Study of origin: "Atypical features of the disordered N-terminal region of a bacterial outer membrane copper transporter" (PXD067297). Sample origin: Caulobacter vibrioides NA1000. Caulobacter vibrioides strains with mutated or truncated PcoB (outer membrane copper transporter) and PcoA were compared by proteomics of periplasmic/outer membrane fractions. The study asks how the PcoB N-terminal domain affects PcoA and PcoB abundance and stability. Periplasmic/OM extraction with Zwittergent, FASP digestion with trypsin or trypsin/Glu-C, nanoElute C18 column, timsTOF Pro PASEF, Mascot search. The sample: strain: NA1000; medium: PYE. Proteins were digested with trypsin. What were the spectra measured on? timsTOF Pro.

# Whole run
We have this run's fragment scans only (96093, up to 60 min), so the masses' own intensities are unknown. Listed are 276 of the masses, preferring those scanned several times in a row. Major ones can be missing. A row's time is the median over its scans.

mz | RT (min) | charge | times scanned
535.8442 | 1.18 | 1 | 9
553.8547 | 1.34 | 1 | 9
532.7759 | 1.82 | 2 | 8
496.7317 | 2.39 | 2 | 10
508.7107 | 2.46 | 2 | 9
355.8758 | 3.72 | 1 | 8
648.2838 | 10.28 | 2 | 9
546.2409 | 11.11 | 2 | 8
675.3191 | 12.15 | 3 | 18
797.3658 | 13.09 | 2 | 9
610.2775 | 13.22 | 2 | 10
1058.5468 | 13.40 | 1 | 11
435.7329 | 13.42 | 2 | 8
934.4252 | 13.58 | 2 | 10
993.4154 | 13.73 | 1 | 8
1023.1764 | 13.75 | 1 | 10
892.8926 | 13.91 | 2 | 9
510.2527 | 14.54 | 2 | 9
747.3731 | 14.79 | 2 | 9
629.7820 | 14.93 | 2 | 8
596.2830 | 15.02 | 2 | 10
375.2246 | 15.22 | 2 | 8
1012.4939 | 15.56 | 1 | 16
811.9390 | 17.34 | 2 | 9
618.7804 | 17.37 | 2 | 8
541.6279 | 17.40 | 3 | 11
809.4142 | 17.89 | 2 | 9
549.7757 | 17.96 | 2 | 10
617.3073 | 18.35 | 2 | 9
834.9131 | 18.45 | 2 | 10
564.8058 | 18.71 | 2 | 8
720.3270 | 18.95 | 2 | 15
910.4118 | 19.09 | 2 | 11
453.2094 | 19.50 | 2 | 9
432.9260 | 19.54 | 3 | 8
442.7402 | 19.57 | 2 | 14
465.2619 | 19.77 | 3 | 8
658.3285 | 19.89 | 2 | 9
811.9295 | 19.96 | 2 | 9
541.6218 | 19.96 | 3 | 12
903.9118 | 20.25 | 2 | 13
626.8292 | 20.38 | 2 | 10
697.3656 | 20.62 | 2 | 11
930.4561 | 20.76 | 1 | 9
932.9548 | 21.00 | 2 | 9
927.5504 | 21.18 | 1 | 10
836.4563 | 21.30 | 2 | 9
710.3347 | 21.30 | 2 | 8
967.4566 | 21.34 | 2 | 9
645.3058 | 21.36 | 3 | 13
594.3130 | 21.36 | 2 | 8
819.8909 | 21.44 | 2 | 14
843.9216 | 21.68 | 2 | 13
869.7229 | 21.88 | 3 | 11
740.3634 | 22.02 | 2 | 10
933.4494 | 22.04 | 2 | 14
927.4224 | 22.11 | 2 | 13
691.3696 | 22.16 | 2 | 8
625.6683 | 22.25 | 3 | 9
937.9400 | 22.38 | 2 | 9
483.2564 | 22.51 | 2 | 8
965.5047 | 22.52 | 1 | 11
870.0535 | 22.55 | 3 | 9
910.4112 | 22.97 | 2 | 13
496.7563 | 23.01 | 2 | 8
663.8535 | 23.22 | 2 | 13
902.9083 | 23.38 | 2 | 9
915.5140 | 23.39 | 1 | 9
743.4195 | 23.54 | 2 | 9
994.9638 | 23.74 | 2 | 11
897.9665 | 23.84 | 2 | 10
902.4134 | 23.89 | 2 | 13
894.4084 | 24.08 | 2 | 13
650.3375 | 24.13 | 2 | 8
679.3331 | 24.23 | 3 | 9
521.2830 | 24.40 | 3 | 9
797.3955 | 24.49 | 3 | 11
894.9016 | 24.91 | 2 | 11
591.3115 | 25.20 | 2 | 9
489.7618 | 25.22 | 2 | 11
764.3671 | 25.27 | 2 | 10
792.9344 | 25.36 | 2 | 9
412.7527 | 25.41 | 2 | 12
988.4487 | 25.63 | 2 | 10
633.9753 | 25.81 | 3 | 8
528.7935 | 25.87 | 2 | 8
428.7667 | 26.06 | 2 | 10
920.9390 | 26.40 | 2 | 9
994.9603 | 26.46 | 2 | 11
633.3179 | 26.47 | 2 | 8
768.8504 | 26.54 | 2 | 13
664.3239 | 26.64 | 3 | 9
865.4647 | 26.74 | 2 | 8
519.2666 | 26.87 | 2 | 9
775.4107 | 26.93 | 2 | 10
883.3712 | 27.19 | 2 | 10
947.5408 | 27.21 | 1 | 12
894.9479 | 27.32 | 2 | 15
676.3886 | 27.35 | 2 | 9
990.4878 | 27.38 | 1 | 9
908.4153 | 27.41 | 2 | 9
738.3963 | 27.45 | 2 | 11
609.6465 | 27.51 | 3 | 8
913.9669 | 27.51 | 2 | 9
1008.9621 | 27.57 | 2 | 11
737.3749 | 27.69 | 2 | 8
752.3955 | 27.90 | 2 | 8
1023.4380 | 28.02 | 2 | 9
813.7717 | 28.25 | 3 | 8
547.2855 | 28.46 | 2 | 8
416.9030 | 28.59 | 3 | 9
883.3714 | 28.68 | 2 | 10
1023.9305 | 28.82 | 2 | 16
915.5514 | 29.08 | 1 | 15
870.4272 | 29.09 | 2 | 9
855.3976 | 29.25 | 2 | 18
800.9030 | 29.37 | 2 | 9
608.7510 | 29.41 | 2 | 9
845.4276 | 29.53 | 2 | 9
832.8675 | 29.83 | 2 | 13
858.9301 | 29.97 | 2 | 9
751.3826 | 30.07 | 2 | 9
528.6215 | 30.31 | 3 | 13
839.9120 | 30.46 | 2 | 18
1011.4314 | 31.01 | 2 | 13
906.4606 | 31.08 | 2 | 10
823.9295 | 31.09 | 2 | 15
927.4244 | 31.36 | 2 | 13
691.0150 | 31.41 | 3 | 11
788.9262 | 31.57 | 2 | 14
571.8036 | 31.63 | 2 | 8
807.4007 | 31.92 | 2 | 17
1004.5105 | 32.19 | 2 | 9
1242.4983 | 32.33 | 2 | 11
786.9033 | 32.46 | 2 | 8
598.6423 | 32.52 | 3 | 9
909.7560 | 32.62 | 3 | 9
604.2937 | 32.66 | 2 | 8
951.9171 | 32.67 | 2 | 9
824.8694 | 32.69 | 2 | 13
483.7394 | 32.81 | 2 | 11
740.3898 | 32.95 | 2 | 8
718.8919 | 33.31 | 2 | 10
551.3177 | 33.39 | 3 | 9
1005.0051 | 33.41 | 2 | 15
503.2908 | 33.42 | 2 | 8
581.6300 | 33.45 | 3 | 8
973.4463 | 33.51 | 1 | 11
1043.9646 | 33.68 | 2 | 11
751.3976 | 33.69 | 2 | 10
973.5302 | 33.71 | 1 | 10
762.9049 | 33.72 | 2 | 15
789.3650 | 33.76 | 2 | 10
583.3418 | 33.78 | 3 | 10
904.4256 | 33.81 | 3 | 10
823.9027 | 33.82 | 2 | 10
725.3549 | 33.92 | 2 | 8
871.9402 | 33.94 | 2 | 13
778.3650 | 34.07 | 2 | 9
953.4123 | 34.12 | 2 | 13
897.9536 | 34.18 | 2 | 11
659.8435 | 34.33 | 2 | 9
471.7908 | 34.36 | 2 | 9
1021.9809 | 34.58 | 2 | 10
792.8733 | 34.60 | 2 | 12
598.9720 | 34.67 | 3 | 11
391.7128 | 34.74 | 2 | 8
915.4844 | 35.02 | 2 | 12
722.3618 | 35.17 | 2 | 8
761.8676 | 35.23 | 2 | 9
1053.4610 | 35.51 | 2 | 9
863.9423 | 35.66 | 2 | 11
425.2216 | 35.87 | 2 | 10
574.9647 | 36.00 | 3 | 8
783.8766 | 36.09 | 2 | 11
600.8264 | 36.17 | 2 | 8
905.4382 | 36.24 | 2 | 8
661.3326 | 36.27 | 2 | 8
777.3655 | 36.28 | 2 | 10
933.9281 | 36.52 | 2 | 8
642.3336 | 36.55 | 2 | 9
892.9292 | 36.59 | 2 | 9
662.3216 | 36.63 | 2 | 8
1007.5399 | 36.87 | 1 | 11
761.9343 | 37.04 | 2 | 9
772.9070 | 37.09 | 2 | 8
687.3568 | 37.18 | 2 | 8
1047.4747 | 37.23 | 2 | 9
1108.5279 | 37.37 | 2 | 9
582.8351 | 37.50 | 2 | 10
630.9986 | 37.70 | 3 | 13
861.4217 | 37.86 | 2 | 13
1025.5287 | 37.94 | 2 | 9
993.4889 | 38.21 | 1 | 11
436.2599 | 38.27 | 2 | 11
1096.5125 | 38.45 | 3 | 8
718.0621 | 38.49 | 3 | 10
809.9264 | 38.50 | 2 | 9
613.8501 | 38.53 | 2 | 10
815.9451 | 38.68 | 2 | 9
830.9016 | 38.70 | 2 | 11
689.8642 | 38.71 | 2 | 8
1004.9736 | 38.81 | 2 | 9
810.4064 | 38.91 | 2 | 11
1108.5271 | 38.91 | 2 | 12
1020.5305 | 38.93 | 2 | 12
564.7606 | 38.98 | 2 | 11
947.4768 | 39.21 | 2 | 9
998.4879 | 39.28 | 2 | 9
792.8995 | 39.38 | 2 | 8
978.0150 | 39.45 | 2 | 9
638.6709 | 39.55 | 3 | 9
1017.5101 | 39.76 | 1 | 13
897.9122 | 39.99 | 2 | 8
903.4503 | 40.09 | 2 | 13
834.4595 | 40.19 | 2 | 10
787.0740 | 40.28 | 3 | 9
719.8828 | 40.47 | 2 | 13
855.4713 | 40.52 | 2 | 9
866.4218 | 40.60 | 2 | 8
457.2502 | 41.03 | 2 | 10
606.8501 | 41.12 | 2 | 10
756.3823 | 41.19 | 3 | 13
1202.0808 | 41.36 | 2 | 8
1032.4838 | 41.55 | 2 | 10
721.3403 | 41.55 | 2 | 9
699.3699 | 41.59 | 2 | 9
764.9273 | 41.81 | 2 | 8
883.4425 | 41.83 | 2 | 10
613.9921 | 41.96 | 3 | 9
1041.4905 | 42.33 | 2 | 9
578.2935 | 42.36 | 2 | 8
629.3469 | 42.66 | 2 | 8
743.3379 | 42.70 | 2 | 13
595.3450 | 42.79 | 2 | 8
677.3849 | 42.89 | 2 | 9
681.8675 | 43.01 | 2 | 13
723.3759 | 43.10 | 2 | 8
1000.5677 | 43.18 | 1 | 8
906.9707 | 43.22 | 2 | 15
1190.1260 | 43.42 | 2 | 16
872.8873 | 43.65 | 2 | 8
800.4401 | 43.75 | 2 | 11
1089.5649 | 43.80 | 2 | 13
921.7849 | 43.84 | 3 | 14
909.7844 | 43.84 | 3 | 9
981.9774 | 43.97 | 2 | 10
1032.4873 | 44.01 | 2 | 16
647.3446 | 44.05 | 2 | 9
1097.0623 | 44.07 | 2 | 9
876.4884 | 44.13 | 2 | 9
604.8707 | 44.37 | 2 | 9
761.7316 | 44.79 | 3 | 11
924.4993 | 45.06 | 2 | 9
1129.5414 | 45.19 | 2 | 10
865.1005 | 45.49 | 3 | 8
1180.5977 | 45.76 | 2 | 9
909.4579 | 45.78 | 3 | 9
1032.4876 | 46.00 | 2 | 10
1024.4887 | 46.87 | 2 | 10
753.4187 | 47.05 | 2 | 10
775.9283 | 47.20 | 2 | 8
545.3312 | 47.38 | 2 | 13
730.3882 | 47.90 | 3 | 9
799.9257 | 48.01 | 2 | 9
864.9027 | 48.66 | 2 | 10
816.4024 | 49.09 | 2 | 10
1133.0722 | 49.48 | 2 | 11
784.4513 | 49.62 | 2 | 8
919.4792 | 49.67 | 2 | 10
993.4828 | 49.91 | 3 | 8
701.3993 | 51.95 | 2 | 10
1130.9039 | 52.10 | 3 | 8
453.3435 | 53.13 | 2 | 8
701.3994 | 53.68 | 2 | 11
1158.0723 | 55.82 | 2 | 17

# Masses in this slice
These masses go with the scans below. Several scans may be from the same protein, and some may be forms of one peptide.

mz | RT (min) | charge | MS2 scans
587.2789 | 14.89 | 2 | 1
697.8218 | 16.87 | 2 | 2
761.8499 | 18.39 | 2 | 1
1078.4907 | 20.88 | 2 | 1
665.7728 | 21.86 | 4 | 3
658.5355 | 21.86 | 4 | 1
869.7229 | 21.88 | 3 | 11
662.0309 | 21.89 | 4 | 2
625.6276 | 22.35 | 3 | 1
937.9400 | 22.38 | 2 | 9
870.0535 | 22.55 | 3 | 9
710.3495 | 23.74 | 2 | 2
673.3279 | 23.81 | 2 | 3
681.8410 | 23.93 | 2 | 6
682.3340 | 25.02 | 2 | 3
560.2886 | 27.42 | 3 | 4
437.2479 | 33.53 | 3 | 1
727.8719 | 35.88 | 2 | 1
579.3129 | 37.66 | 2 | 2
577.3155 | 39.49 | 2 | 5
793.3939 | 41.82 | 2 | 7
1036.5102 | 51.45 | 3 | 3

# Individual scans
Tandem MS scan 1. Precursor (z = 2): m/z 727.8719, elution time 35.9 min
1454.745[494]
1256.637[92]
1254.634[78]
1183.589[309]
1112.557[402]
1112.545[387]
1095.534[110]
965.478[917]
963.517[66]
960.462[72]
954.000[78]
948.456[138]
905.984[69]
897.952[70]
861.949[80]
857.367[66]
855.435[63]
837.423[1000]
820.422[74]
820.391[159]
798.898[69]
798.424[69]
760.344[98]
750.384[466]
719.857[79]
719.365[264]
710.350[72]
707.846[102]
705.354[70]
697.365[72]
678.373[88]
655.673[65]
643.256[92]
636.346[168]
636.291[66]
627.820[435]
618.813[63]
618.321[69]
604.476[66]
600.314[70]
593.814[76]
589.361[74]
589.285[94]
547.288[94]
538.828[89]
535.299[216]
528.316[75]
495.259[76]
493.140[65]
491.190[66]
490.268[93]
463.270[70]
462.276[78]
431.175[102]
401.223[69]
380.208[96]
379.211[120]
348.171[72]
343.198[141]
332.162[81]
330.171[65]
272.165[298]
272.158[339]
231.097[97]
Peptide matches:
1. SLAAFQSNTGVGFR, probability 99%
Source protein: TonB-dependent receptor (CCNA_00210, A0A0H3C4Q2)
Assigned peaks: {"272.158": "b3", "343.198": "b4", "379.211": "y3", "490.268": "b5", "535.299": "y5", "600.314": "b6-H2O", "618.321": "b6", "618.813": "y12-H2O²⁺", "627.820": "y12²⁺", "636.346": "y6", "705.354": "b7", "719.365": "prec-NH3²⁺", "750.384": "y7", "820.391": "y8-NH3", "837.423": "y8", "948.456": "y9-NH3", "965.478": "y9", "1095.534": "y10-NH3", "1112.545": "y10", "1183.589": "y11", "1254.634": "y12", "1454.745": "prec"}

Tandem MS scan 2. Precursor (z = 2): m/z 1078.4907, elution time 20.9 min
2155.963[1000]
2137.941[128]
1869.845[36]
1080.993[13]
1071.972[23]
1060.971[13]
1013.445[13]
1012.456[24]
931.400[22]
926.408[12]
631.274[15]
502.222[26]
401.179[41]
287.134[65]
Peptide matches:
1. EDTC(+57.02)ARPTPGAGAQIETNPGN, probability 90%
Source protein: TonB-dependent receptor (CCNA_00210, A0A0H3C4Q2)
Assigned peaks: {"287.134": "y3", "401.179": "y4", "502.222": "y5", "631.274": "y6", "926.408": "y9-NH3", "931.400": "b8", "1012.456": "b20²⁺", "1869.845": "b18", "2155.963": "prec"}

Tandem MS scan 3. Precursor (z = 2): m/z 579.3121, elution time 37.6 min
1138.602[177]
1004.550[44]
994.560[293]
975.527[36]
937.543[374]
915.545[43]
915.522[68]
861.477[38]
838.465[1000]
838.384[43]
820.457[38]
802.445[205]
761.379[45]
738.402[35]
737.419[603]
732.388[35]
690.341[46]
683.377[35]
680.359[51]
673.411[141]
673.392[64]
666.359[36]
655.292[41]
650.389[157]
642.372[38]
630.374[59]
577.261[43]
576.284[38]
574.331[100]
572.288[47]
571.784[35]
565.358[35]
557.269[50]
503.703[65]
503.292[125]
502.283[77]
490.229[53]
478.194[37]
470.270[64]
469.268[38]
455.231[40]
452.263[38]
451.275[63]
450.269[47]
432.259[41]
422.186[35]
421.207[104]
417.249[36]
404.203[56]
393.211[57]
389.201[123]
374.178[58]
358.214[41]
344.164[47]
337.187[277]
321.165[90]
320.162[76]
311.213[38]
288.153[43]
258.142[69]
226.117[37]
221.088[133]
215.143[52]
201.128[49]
Peptide matches:
1. YGVTSSLIW(+3.99)K, probability 90%
Source protein: TonB-dependent receptor (CCNA_00210, A0A0H3C4Q2)
Assigned peaks: {"221.088": "b2", "258.142": "int GVT", "288.153": "int VTS", "320.162": "b3", "337.187": "y2", "389.201": "int TSSL", "393.211": "a4", "417.249": "int LIW(+3.99)", "421.207": "b4", "432.259": "y3-H2O", "450.269": "y3", "469.268": "y8²⁺", "490.229": "b5-H2O", "577.261": "b6-H2O", "650.389": "y5", "690.341": "b7-H2O", "737.419": "y6", "820.457": "y7-H2O", "838.465": "y7", "937.543": "y8", "994.560": "y9"}

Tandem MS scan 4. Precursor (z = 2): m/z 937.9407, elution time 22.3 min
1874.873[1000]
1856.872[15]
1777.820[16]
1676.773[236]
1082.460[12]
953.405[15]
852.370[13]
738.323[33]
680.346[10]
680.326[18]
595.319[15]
Peptide matches:
1. PTPGAGAQIETNPGNC(+57.02)YK, probability 90%
Source protein: TonB-dependent receptor (CCNA_00210, A0A0H3C4Q2)
Assigned peaks: {"680.346": "b8", "738.323": "y6", "852.370": "y7", "953.405": "y8", "1082.460": "y9", "1676.773": "y16", "1777.820": "y17", "1874.873": "prec"}

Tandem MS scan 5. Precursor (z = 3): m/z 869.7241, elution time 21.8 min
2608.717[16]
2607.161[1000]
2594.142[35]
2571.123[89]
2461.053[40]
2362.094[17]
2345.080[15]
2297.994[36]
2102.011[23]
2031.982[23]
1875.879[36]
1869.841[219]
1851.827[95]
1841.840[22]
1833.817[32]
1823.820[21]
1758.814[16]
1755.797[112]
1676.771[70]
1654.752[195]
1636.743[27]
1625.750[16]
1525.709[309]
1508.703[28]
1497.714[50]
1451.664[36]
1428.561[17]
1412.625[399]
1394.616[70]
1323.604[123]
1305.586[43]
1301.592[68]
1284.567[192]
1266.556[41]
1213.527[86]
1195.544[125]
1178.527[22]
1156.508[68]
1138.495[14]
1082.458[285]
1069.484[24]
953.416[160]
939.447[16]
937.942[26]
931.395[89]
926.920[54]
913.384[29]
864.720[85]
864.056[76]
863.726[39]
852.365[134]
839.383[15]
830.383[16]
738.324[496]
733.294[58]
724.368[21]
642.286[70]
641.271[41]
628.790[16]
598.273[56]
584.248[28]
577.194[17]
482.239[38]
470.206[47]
Against scan 2, the neutral mass is about 451.18 Da heavier. Shared peaks include scan 2's b8 and b18. Shifted by that mass: that scan's y3 to 738.324 (y6 here), y4 to 852.365 (y7 here), y5 to 953.416 (y8 here), y6 to 1082.458 (y9 here).
Peptide matches:
1. EDTC(+57.02)ARPTPGAGAQIETNPGNC(+57.02)YK, probability 99%
Source protein: TonB-dependent receptor (CCNA_00210, A0A0H3C4Q2)
Assigned peaks: {"470.206": "y3", "482.239": "int PGAGAQ", "577.194": "b5", "584.248": "y4", "598.273": "y10²⁺", "641.271": "y5", "733.294": "b6", "738.324": "y6", "830.383": "y16-NH3²⁺", "852.365": "y7", "863.726": "prec-H2O³⁺", "864.056": "prec-NH3³⁺", "913.384": "b8-H2O", "926.920": "b18-NH3²⁺", "931.395": "b8", "937.942": "y18²⁺", "953.416": "y8", "1069.484": "b21²⁺", "1082.458": "y9", "1138.495": "b11-H2O", "1156.508": "b11", "1195.544": "y10", "1213.527": "b12", "1266.556": "b13-H2O", "1284.567": "b13", "1305.586": "y11-H2O", "1323.604": "y11", "1412.625": "b14", "1451.664": "y13", "1497.714": "a15", "1525.709": "b15", "1636.743": "b16-H2O", "1654.752": "b16", "1676.771": "y16", "1755.797": "b17", "1841.840": "a18", "1851.827": "b18-H2O", "1869.841": "b18", "2102.011": "y20", "2297.994": "b22", "2345.080": "y22-H2O", "2461.053": "b23", "2607.161": "prec"}

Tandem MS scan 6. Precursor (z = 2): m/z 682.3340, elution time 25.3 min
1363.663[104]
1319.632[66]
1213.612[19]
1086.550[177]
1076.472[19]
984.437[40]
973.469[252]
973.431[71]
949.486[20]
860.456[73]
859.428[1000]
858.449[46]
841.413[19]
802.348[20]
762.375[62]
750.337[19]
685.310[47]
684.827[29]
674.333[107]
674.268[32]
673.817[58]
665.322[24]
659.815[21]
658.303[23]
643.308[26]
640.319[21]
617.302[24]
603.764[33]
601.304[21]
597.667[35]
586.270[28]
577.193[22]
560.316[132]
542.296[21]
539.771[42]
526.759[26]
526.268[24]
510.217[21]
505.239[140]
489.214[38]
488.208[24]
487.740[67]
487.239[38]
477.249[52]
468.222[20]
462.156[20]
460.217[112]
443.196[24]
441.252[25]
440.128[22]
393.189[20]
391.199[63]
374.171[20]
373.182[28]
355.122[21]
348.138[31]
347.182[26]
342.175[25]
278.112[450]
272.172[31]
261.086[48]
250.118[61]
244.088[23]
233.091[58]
Peptide matches:
1. YNINPSN(+0.98)TGNLR, probability 98%
Source protein: TonB-dependent receptor (CCNA_00210, A0A0H3C4Q2)
Assigned peaks: {"250.118": "a2", "261.086": "b2-NH3", "278.112": "b2", "342.175": "int NIN", "373.182": "b3-H2O", "374.171": "b3-NH3", "391.199": "b3", "477.249": "a4", "487.239": "y9²⁺", "488.208": "b4-NH3", "505.239": "b4", "560.316": "y5", "673.817": "prec-NH3²⁺", "762.375": "y7", "841.413": "y8-H2O", "859.428": "y8", "973.469": "y9", "1076.472": "b10", "1086.550": "y10", "1363.663": "prec"}

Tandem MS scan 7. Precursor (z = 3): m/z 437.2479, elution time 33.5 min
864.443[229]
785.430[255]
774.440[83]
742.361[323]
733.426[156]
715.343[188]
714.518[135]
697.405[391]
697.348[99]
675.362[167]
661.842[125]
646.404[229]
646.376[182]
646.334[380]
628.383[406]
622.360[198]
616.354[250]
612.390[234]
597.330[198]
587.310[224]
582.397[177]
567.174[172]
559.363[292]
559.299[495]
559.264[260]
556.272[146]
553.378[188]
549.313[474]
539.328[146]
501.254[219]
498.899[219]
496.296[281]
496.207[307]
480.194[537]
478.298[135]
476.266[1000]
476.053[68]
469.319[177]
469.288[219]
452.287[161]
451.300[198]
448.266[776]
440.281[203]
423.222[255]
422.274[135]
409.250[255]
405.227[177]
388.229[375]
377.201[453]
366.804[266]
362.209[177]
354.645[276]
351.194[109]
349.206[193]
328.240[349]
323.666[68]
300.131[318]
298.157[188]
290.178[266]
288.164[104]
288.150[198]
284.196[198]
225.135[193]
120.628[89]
Peptide matches:
1. RYGVTSSLIWK, probability 98%
Source protein: TonB-dependent receptor (CCNA_00210, A0A0H3C4Q2)
Assigned peaks: {"323.666": "b6-H2O²⁺", "349.206": "a3", "377.201": "b3", "448.266": "a4", "476.266": "b4", "559.299": "b5-H2O", "559.363": "y4", "628.383": "y5-H2O", "646.334": "b6-H2O", "646.404": "y5", "733.426": "y6"}

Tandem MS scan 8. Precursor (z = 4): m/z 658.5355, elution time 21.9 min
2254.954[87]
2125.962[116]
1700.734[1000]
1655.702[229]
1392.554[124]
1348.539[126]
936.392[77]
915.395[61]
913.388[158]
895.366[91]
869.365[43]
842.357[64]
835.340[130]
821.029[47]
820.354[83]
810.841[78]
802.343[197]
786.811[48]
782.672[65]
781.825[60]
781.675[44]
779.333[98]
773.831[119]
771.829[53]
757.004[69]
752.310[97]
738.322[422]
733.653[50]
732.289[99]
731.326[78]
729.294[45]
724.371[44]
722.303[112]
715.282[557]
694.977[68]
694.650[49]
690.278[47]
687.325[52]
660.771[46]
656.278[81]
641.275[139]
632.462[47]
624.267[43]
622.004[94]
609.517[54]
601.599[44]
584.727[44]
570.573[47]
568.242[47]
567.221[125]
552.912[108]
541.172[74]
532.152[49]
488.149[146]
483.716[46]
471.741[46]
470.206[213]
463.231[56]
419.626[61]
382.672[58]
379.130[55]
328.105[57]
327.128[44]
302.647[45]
Peptide matches:
1. EDTC(+57.02)ARPTPGAGAQIETNPGNC(+57.02)YK and an aluminium ion in place of three protons (+23.958 Da), position not fixed by the fragments, probability 40%
2. another sequence or form, probability 60%
Source protein: TonB-dependent receptor (CCNA_00210, A0A0H3C4Q2), if the peptide is right
Assigned peaks: {"470.206": "y3", "488.149": "b4-H2O", "567.221": "y4-NH3", "641.275": "y5", "715.282": "b6-H2O", "729.294": "y13-H2O²⁺", "738.322": "y6", "773.831": "y14²⁺", "802.343": "y15²⁺", "835.340": "y7-NH3", "842.357": "y16-NH3²⁺", "913.388": "b8-H2O", "936.392": "y8-NH3", "1700.734": "y16", "2125.962": "y20"}

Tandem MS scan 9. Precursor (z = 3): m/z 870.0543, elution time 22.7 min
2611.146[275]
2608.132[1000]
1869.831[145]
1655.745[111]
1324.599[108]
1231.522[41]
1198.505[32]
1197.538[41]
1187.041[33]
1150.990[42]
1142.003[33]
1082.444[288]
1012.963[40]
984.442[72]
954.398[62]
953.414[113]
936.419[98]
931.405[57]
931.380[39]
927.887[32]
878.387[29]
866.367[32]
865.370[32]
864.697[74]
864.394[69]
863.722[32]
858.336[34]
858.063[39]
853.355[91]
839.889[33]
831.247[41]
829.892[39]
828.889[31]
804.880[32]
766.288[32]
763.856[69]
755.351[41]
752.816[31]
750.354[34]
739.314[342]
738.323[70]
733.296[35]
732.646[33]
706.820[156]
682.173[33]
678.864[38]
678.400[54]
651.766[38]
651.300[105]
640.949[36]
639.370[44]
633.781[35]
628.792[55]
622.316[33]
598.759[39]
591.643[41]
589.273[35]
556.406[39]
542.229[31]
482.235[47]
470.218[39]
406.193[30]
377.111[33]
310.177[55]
Peptide matches:
1. EDTC(+57.02)ARPTPGAGAQIETN(+0.98)PGNC(+57.02)YK, probability 35%
2. EDTC(+57.02)ARPTPGAGAQIETNPGN(+0.98)C(+57.02)YK, probability 35%
3. EDTC(+57.02)ARPTPGAGAQ(+0.98)IETNPGNC(+57.02)YK, probability 10%
4. another sequence or form, probability 20%
Source protein: TonB-dependent receptor (CCNA_00210, A0A0H3C4Q2), if the peptide is right
Assigned peaks (top candidate): {"310.177": "y2", "542.229": "y9²⁺", "598.759": "y10²⁺", "633.781": "b13-H2O²⁺", "706.820": "b14²⁺", "733.296": "b6", "738.323": "y6", "853.355": "y7", "878.387": "b17²⁺", "931.405": "b8", "954.398": "y8", "984.442": "b19²⁺", "1012.963": "b20²⁺", "1231.522": "b23²⁺", "1324.599": "y11", "2608.132": "prec"}

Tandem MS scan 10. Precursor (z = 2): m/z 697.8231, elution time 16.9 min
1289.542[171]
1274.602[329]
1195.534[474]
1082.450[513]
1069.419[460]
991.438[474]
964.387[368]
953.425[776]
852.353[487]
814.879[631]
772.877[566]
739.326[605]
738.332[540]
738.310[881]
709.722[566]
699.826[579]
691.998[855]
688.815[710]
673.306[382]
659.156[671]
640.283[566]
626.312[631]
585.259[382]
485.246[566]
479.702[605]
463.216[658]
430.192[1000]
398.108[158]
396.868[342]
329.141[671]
Compared with scan 4, the neutral mass is about 480.24 Da lighter. Shared peaks include that scan's y6, y7, y8 and y9.
Peptide matches:
1. AQIETNPGNC(+57.02)YK, probability 90%
Source protein: TonB-dependent receptor (CCNA_00210, A0A0H3C4Q2)
Assigned peaks: {"640.283": "b6-NH3", "688.815": "prec-H2O²⁺", "738.332": "y6", "852.353": "y7", "953.425": "y8", "1082.450": "y9", "1195.534": "y10"}

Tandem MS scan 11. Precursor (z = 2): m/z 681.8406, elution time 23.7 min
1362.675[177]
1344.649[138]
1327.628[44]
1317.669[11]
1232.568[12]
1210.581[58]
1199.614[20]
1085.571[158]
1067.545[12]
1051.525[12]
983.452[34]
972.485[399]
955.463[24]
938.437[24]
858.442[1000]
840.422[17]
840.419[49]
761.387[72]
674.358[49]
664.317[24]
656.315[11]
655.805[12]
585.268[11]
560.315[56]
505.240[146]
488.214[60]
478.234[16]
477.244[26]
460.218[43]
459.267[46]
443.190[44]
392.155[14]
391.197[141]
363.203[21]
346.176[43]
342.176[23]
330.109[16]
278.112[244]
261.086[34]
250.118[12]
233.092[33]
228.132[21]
Relative to scan 6, the neutral mass is about 0.99 Da lighter. Shared peaks include scan 6's b2, b3, b4 and y5. Shifted by that mass: that scan's y7 to 761.387, y8 to 858.442, y9 to 972.485, y10 to 1085.571.
Peptide matches:
1. YNINPSNTGNLR, probability 99%
Source protein: TonB-dependent receptor (CCNA_00210, A0A0H3C4Q2)
Assigned peaks: {"228.132": "int NI", "250.118": "a2", "261.086": "b2-NH3", "278.112": "b2", "342.176": "int NIN", "363.203": "a3", "391.197": "b3", "459.267": "y4", "477.244": "a4", "478.234": "y9-NH3²⁺", "488.214": "b4-NH3", "505.240": "b4", "560.315": "y5", "585.268": "b5-NH3", "674.358": "y6", "761.387": "y7", "858.442": "y8", "955.463": "y9-NH3", "972.485": "y9", "1085.571": "y10", "1199.614": "y11", "1362.675": "prec"}

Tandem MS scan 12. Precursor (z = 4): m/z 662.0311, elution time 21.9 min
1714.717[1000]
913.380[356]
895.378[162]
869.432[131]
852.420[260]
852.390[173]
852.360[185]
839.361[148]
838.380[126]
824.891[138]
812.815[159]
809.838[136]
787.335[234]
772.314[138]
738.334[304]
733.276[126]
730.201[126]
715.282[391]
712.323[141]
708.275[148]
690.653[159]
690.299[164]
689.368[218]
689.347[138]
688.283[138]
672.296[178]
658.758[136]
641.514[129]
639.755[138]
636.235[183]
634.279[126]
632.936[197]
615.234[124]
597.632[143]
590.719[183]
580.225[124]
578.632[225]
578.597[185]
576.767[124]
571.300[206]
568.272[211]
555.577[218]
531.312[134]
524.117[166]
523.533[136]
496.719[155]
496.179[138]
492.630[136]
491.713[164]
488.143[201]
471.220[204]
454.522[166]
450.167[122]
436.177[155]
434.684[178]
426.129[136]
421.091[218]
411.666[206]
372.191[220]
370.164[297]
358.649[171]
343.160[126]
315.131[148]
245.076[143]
Peptide matches:
1. EDTC(+57.02)ARPTPGAGAQIETNPGNC(+57.02)YK with a calcium ion in place of two protons (+37.947 Da) (unlocalised), probability 40%
2. another sequence or form, probability 60%
Source protein: TonB-dependent receptor (CCNA_00210, A0A0H3C4Q2), if the peptide is right
Assigned peaks: {"245.076": "b2", "488.143": "b4-H2O", "634.279": "b13-NH3²⁺", "690.299": "y19³⁺", "708.275": "y12-NH3²⁺", "715.282": "b6-H2O", "738.334": "y6", "772.314": "y14-NH3²⁺", "839.361": "y23³⁺", "852.360": "y7", "913.380": "b8-H2O", "1714.717": "y16"}

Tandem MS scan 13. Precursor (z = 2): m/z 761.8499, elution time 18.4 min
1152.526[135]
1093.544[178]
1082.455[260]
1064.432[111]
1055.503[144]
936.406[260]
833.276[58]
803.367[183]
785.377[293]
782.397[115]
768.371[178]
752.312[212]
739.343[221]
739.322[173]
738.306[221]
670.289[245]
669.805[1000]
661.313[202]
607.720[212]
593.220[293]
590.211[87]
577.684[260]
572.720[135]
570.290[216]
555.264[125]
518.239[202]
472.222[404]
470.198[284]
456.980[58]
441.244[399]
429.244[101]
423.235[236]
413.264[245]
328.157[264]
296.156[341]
Relative to scan 5, this peptide measures about 1084.47 Da lighter. The peaks in common include scan 5's y3 and y9. Moved by the same mass: scan 5's b14 to 328.157 (b4 here), b15 to 441.244 (b5 here), b16 to 570.290 (b6 here), b18 to 785.377 (b8 here).
Peptide matches:
1. AGAQIETNPGNC(+57.02)YK, probability 70%
2. another sequence or form, probability 30%
Source protein: TonB-dependent receptor (CCNA_00210, A0A0H3C4Q2), if the peptide is right
Assigned peaks: {"328.157": "b4", "423.235": "b5-H2O", "441.244": "b5", "470.198": "y3", "570.290": "b6", "785.377": "b8", "936.406": "y8-NH3", "1064.432": "y9-H2O", "1082.455": "y9"}

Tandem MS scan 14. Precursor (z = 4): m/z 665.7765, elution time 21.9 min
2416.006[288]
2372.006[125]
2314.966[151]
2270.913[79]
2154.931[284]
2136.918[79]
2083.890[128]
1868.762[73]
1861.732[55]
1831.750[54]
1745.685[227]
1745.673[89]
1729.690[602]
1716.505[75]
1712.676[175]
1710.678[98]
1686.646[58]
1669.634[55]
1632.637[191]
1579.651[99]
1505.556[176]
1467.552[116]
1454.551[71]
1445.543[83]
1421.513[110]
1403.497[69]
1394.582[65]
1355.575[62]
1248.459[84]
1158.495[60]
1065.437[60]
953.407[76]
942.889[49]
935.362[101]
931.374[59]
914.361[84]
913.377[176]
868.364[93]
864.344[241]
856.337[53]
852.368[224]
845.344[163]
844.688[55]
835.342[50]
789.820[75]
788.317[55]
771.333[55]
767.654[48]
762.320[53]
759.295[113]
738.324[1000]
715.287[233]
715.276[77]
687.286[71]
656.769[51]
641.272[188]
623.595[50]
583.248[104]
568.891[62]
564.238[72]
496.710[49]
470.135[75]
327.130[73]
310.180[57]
Relative to scan 5, the neutral mass is about 52.93 Da heavier. The peaks in common include scan 5's y5, y6, y7 and y8. Shifted by that mass: that scan's y10 to 1248.459, y16 to 1729.690, y20 to 2154.931.
Peptide matches:
1. EDTC(+57.02)ARPTPGAGAQIETNPGNC(+57.02)YK + an iron(III) ion in place of three protons (+52.911 Da) (site open), probability 90%
Source protein: TonB-dependent receptor (CCNA_00210, A0A0H3C4Q2)
Assigned peaks: {"310.180": "y2", "641.272": "y5", "715.276": "y12-H2O²⁺", "715.287": "b6-H2O", "738.324": "y6", "788.317": "y14²⁺", "835.342": "y7-NH3", "845.344": "b16-H2O²⁺", "852.368": "y7", "856.337": "y16-H2O²⁺", "913.377": "b8-H2O", "914.361": "b8-NH3", "953.407": "y8", "1248.459": "y10", "1632.637": "y15", "1712.676": "y16-NH3", "1729.690": "y16", "2083.890": "y19", "2136.918": "y20-H2O", "2154.931": "y20", "2314.966": "y21", "2416.006": "y22"}

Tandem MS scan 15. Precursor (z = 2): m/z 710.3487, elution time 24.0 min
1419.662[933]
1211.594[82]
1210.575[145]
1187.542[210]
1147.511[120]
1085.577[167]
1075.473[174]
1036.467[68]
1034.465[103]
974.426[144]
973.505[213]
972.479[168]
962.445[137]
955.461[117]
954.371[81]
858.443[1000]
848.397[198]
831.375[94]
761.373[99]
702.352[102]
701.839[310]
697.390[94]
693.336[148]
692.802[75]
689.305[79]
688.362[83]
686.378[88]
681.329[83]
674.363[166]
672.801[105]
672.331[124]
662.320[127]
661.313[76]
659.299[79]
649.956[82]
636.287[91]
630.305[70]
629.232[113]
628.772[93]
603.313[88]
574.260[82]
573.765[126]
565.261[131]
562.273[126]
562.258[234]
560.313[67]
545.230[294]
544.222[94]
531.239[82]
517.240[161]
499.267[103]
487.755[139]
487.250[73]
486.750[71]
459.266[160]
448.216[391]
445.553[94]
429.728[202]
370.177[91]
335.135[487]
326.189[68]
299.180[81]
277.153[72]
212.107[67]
Compared with scan 11, the neutral mass is about 57.02 Da heavier. Shared peaks include scan 11's y4, y5, y6, y8, y9 and y10. Moved by the same mass: scan 11's b2 to 335.135, b3 to 448.216, b4 to 562.258.
Peptide matches:
1. (+57.02)-YNINPSNTGNLR, probability 70%
2. another sequence or form, probability 30%
Source protein: TonB-dependent receptor (CCNA_00210, A0A0H3C4Q2), if the peptide is right
Assigned peaks: {"335.135": "b2", "429.728": "y8²⁺", "448.216": "b3", "459.266": "y4", "486.750": "y9²⁺", "487.250": "y9²⁺ iso1", "545.230": "b4-NH3", "560.313": "y5", "562.258": "b4", "674.363": "y6", "701.839": "prec-NH3²⁺", "858.443": "y8", "955.461": "y9-NH3", "972.479": "y9", "1085.577": "y10"}

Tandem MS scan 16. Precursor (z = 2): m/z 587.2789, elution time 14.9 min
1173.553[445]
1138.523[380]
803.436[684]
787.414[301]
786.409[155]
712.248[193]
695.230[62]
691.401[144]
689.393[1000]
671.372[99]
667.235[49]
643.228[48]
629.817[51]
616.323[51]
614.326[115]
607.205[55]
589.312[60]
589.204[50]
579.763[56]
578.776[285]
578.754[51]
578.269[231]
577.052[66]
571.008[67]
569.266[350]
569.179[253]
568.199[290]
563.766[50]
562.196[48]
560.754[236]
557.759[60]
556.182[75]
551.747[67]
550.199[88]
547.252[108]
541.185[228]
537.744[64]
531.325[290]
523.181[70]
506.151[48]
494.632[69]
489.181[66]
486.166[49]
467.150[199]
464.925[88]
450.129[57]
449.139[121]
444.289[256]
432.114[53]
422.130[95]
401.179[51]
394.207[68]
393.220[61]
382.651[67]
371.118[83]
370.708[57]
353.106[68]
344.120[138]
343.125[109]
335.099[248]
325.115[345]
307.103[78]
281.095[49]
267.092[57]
Peptide matches:
1. ED(-18.01)GSNTGSGLVR, probability 15%
2. EDGS(-18.01)NTGSGLVR, probability 15%
3. E(-18.01)DGSNTGSGLVR, probability 10%
4. another sequence or form, probability 60%
Source protein: TonB-dependent receptor (CCNA_00210, A0A0H3C4Q2), if the peptide is right
Assigned peaks (top candidate): {"343.125": "a4", "353.106": "b4-H2O", "371.118": "b4", "393.220": "y8-H2O²⁺", "444.289": "y4", "467.150": "b5-H2O", "531.325": "y5", "568.199": "b6-H2O", "569.179": "b6-NH3", "578.269": "prec-H2O²⁺", "578.776": "prec-H2O²⁺ iso1", "643.228": "b7", "671.372": "y7-H2O", "689.393": "y7", "712.248": "b8-H2O", "786.409": "y8-NH3", "803.436": "y8", "1173.553": "prec"}

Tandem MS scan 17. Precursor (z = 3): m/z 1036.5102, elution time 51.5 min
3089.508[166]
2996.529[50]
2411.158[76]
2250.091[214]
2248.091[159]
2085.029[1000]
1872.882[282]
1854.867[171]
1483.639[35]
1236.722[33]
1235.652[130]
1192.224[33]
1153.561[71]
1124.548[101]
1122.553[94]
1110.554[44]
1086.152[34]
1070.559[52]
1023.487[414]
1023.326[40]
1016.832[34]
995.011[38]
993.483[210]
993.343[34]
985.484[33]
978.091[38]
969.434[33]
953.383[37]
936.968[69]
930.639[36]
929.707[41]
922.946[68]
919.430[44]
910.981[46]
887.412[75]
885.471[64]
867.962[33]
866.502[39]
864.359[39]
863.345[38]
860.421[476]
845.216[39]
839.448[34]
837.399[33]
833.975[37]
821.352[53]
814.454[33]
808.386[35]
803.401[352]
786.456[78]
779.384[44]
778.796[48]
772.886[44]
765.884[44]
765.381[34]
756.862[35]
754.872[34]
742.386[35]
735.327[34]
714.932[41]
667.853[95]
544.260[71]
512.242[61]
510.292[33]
Peptide matches:
1. GSALTGGLDLNGDGDTLDTVLVYGPNTTNTR, probability 60%
2. another sequence or form, probability 40%
Source protein: TonB-dependent receptor (CCNA_00210, A0A0H3C4Q2), if the peptide is right
Assigned peaks: {"512.242": "y9²⁺", "667.853": "y12²⁺", "803.401": "y7", "860.421": "y8", "885.471": "b10", "1023.487": "y9", "1122.553": "y10", "1153.561": "b13-H2O", "1235.652": "y11", "1854.867": "b20-H2O", "1872.882": "b20", "2085.029": "b22", "2248.091": "b23"}

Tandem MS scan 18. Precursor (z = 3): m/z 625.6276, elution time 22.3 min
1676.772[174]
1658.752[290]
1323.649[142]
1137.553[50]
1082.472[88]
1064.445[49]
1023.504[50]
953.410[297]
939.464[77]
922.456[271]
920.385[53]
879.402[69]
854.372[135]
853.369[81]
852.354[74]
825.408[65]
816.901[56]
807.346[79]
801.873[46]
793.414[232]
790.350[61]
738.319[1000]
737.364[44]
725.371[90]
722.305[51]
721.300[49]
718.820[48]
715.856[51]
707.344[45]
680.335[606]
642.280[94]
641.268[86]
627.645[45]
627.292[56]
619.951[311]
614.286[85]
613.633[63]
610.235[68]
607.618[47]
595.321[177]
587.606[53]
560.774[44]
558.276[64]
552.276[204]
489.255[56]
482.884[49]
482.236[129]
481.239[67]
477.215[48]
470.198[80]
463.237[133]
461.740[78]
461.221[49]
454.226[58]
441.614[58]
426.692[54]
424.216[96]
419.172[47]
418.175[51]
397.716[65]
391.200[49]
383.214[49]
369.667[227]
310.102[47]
The same neutral mass as scan 4, at another charge and at about the same time. Recurring here: that scan's b8, y6, y7, y8, y9 and y16.
Peptide matches:
1. PTPGAGAQIETNPGNC(+57.02)YK, probability 99%
Source protein: TonB-dependent receptor (CCNA_00210, A0A0H3C4Q2)
Assigned peaks: {"369.667": "y6²⁺", "418.175": "y7-NH3²⁺", "424.216": "b5", "426.692": "y7²⁺", "463.237": "b6-H2O", "470.198": "y3", "477.215": "y8²⁺", "481.239": "b6", "482.236": "int PGAGAQ", "552.276": "b7", "619.951": "prec-NH3³⁺", "641.268": "y5", "680.335": "b8", "721.300": "y6-NH3", "738.319": "y6", "790.350": "y15²⁺", "793.414": "b9", "852.354": "y7", "922.456": "b10", "953.410": "y8", "1023.504": "b11", "1064.445": "y9-H2O", "1082.472": "y9", "1137.553": "b12", "1658.752": "y16-H2O", "1676.772": "y16"}

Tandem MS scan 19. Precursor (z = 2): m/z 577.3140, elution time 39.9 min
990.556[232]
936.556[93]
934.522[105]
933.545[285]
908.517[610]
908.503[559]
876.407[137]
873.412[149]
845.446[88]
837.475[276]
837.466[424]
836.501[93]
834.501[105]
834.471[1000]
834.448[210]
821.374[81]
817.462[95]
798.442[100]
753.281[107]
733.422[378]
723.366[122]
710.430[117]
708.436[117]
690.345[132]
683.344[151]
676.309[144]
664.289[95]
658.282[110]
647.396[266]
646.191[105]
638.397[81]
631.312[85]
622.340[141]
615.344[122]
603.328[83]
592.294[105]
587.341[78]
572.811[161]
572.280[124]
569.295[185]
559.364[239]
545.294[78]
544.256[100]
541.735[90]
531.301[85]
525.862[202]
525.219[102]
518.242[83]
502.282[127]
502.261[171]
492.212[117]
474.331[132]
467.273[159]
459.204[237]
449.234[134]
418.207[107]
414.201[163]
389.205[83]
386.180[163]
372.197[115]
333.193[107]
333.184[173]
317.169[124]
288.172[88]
Compared with scan 3, the neutral mass is about 4.00 Da lighter. Shifted by that mass, divided by the ion's charge: that scan's y2 to 333.193, y6 to 733.422, y7 to 834.471, y8 to 933.545, y8²⁺ to 467.273.
Peptide matches:
1. YGVTSSLIWK, probability 99%
Source protein: TonB-dependent receptor (CCNA_00210, A0A0H3C4Q2)
Assigned peaks: {"333.193": "y2", "389.205": "int TSSL", "467.273": "y8²⁺", "559.364": "y4", "690.345": "b7-H2O", "733.422": "y6", "834.471": "y7", "933.545": "y8", "990.556": "y9"}

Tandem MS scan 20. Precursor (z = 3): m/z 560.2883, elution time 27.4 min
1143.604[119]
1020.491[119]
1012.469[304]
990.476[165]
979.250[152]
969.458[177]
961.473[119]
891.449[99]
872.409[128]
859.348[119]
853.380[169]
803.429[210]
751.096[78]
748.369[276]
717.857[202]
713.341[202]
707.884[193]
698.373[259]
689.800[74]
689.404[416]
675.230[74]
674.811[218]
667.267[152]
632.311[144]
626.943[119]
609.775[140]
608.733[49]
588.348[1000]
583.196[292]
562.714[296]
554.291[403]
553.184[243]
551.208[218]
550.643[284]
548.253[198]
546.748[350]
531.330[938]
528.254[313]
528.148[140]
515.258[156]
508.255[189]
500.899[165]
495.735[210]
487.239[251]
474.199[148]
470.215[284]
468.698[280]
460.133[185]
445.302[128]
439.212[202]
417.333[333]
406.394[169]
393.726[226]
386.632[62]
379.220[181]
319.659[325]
Peptide matches:
1. ALFREDGSNTGSGLVR, probability 90%
Source protein: TonB-dependent receptor (CCNA_00210, A0A0H3C4Q2)
Assigned peaks: {"495.735": "b9²⁺", "531.330": "y5", "548.253": "int FRED", "554.291": "prec-H2O³⁺", "588.348": "y6", "609.775": "b12-NH3²⁺", "689.404": "y7", "803.429": "y8", "990.476": "b9"}

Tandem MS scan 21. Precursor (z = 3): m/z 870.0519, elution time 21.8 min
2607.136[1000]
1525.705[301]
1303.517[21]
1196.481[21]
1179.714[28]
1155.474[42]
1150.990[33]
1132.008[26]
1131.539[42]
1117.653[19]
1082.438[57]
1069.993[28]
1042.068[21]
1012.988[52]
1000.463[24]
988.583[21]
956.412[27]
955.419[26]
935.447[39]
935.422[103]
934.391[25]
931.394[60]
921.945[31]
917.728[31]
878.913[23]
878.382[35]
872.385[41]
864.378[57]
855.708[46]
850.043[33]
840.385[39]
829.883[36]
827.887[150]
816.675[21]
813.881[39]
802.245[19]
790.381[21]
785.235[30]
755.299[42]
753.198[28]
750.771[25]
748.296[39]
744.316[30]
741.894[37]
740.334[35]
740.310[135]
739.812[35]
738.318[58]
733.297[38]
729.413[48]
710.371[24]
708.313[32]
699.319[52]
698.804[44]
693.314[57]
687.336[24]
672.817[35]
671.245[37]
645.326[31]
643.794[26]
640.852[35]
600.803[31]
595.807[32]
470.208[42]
Peptide matches:
1. EDTC(+57.02)ARPTPGAGAQIETNPGNC(+57.02)YK via the M+1 peak, probability 20%
2. EDTC(+57.02)ARPTPGAGAQIETN(+0.98)PGNC(+57.02)YK, probability 15%
3. EDTC(+57.02)ARPTPGAGAQIETNPGN(+0.98)C(+57.02)YK, probability 5%
4. another sequence or form, probability 60%
Source protein: TonB-dependent receptor (CCNA_00210, A0A0H3C4Q2), if the peptide is right
Assigned peaks (top candidate): {"470.208": "y3", "733.297": "b6", "738.318": "y6", "827.887": "b16²⁺", "829.883": "y16-H2O²⁺", "931.394": "b8", "935.422": "b18²⁺", "1082.438": "y9", "1131.539": "y21²⁺", "1196.481": "b12-NH3", "1525.705": "b15"}

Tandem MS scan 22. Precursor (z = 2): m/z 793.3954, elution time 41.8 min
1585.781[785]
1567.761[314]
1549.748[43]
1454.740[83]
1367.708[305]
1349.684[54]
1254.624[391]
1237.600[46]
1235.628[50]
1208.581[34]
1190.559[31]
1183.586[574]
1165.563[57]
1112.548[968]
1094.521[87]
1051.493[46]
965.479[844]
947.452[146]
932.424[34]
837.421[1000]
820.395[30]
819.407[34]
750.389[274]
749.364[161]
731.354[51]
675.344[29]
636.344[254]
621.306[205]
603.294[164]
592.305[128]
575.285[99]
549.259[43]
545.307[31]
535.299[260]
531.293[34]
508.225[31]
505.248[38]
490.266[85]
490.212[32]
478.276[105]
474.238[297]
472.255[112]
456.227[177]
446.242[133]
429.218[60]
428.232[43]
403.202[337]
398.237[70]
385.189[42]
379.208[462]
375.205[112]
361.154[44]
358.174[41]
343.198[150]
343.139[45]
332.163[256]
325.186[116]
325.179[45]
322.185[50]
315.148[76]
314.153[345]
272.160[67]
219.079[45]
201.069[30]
Relative to scan 1, the neutral mass is about 131.05 Da heavier. Shared peaks include that scan's y5, y6, y7, y8, y9, y10, y11 and y12. Moved by the same mass: that scan's b3 to 403.202 (b4 here), b4 to 474.238 (b5 here), b5 to 621.306 (b6 here), b6 to 749.364 (b7 here).
Peptide matches:
1. MSLAAFQSNTGVGFR, probability 99%
Source protein: TonB-dependent receptor (CCNA_00210, A0A0H3C4Q2)
Assigned peaks: {"201.069": "b2-H2O", "219.079": "b2", "272.160": "int SLA", "314.153": "b3-H2O", "322.185": "y2", "332.163": "b3", "343.198": "int SLAA", "375.205": "a4", "379.208": "y3", "385.189": "b4-H2O", "403.202": "b4", "446.242": "a5", "456.227": "b5-H2O", "474.238": "b5", "478.276": "y4", "535.299": "y5", "603.294": "b6-H2O", "621.306": "b6", "636.344": "y6", "675.344": "y13-H2O²⁺", "731.354": "b7-H2O", "749.364": "b7", "750.389": "y7", "819.407": "y8-H2O", "820.395": "y8-NH3", "837.421": "y8", "932.424": "b9-H2O", "965.479": "y9", "1051.493": "b10", "1112.548": "y10", "1165.563": "y11-H2O", "1183.586": "y11", "1190.559": "b12-NH3", "1237.600": "y12-NH3", "1254.624": "y12", "1349.684": "y13-H2O", "1367.708": "y13", "1454.740": "y14", "1585.781": "prec"}

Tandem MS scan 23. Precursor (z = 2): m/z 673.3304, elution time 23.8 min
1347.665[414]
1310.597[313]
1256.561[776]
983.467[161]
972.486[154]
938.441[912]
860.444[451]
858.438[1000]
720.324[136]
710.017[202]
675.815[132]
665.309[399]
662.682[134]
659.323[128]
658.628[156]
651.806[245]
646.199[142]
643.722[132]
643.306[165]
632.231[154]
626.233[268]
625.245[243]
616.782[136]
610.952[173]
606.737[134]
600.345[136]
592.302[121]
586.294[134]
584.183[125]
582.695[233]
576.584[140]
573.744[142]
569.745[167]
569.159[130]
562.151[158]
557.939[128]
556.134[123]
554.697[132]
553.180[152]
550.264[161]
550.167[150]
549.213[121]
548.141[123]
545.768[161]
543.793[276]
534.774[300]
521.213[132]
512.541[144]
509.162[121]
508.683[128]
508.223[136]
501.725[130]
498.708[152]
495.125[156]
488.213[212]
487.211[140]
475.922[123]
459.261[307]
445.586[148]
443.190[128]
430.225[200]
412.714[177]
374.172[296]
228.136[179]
Peptide matches:
1. YN(-17.03)INPSNTGNLR, probability 35%
2. another sequence or form, probability 65%
Source protein: TonB-dependent receptor (CCNA_00210, A0A0H3C4Q2), if the peptide is right
Assigned peaks: {"374.172": "b3", "459.261": "y4", "488.213": "b4", "534.774": "y10-NH3²⁺", "858.438": "y8", "972.486": "y9"}

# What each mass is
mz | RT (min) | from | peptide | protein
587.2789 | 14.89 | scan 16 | ED(-18.01)GSNTGSGLVR (only a guess) | TonB-dependent receptor (A0A0H3C4Q2), if the peptide is right
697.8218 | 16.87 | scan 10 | AQIETNPGNC(+57.02)YK | TonB-dependent receptor (A0A0H3C4Q2)
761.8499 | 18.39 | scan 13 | AGAQIETNPGNC(+57.02)YK (uncertain) | TonB-dependent receptor (A0A0H3C4Q2), if the peptide is right
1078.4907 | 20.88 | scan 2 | EDTC(+57.02)ARPTPGAGAQIETNPGN | TonB-dependent receptor (A0A0H3C4Q2)
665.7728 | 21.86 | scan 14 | EDTC(+57.02)ARPTPGAGAQIETNPGNC(+57.02)YK and an iron(III) ion in place of three protons (+52.911 Da), position not fixed by the fragments | TonB-dependent receptor (A0A0H3C4Q2)
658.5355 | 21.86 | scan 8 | EDTC(+57.02)ARPTPGAGAQIETNPGNC(+57.02)YK with an aluminium ion in place of three protons (+23.958 Da); the site is not settled (only a guess) | TonB-dependent receptor (A0A0H3C4Q2), if the peptide is right
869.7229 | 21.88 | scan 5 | EDTC(+57.02)ARPTPGAGAQIETNPGNC(+57.02)YK | TonB-dependent receptor (A0A0H3C4Q2)
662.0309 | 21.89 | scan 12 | EDTC(+57.02)ARPTPGAGAQIETNPGNC(+57.02)YK and a calcium ion in place of two protons (+37.947 Da), position not fixed by the fragments (only a guess) | TonB-dependent receptor (A0A0H3C4Q2), if the peptide is right
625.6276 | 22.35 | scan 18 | PTPGAGAQIETNPGNC(+57.02)YK | TonB-dependent receptor (A0A0H3C4Q2)
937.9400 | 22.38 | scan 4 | PTPGAGAQIETNPGNC(+57.02)YK | TonB-dependent receptor (A0A0H3C4Q2)
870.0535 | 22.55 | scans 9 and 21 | EDTC(+57.02)ARPTPGAGAQIETN(+0.98)PGNC(+57.02)YK (only a guess) | TonB-dependent receptor (A0A0H3C4Q2), if the peptide is right
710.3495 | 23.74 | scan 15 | (+57.02)-YNINPSNTGNLR (uncertain) | TonB-dependent receptor (A0A0H3C4Q2), if the peptide is right
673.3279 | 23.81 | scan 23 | YN(-17.03)INPSNTGNLR (only a guess) | TonB-dependent receptor (A0A0H3C4Q2), if the peptide is right
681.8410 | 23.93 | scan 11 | YNINPSNTGNLR | TonB-dependent receptor (A0A0H3C4Q2)
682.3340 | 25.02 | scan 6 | YNINPSN(+0.98)TGNLR | TonB-dependent receptor (A0A0H3C4Q2)
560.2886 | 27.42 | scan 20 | ALFREDGSNTGSGLVR | TonB-dependent receptor (A0A0H3C4Q2)
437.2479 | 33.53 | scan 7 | RYGVTSSLIWK | TonB-dependent receptor (A0A0H3C4Q2)
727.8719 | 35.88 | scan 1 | SLAAFQSNTGVGFR | TonB-dependent receptor (A0A0H3C4Q2)
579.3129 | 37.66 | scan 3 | YGVTSSLIW(+3.99)K | TonB-dependent receptor (A0A0H3C4Q2)
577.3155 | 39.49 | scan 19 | YGVTSSLIWK | TonB-dependent receptor (A0A0H3C4Q2)
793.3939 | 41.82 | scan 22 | MSLAAFQSNTGVGFR | TonB-dependent receptor (A0A0H3C4Q2)
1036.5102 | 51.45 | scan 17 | GSALTGGLDLNGDGDTLDTVLVYGPNTTNTR (uncertain) | TonB-dependent receptor (A0A0H3C4Q2), if the peptide is right

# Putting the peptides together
- Scans 1, 2, 3, 4, 5, 6, 7, 10, 11, 14, 18, 19, 20 and 22: 10 peptides of TonB-dependent receptor (CCNA_00210, A0A0H3C4Q2). These scans cover residues 261-311, 341-356 and 388-398 of its 803 residues. Scans 8, 9, 12, 13, 15, 16, 17, 21 and 23 may belong here too.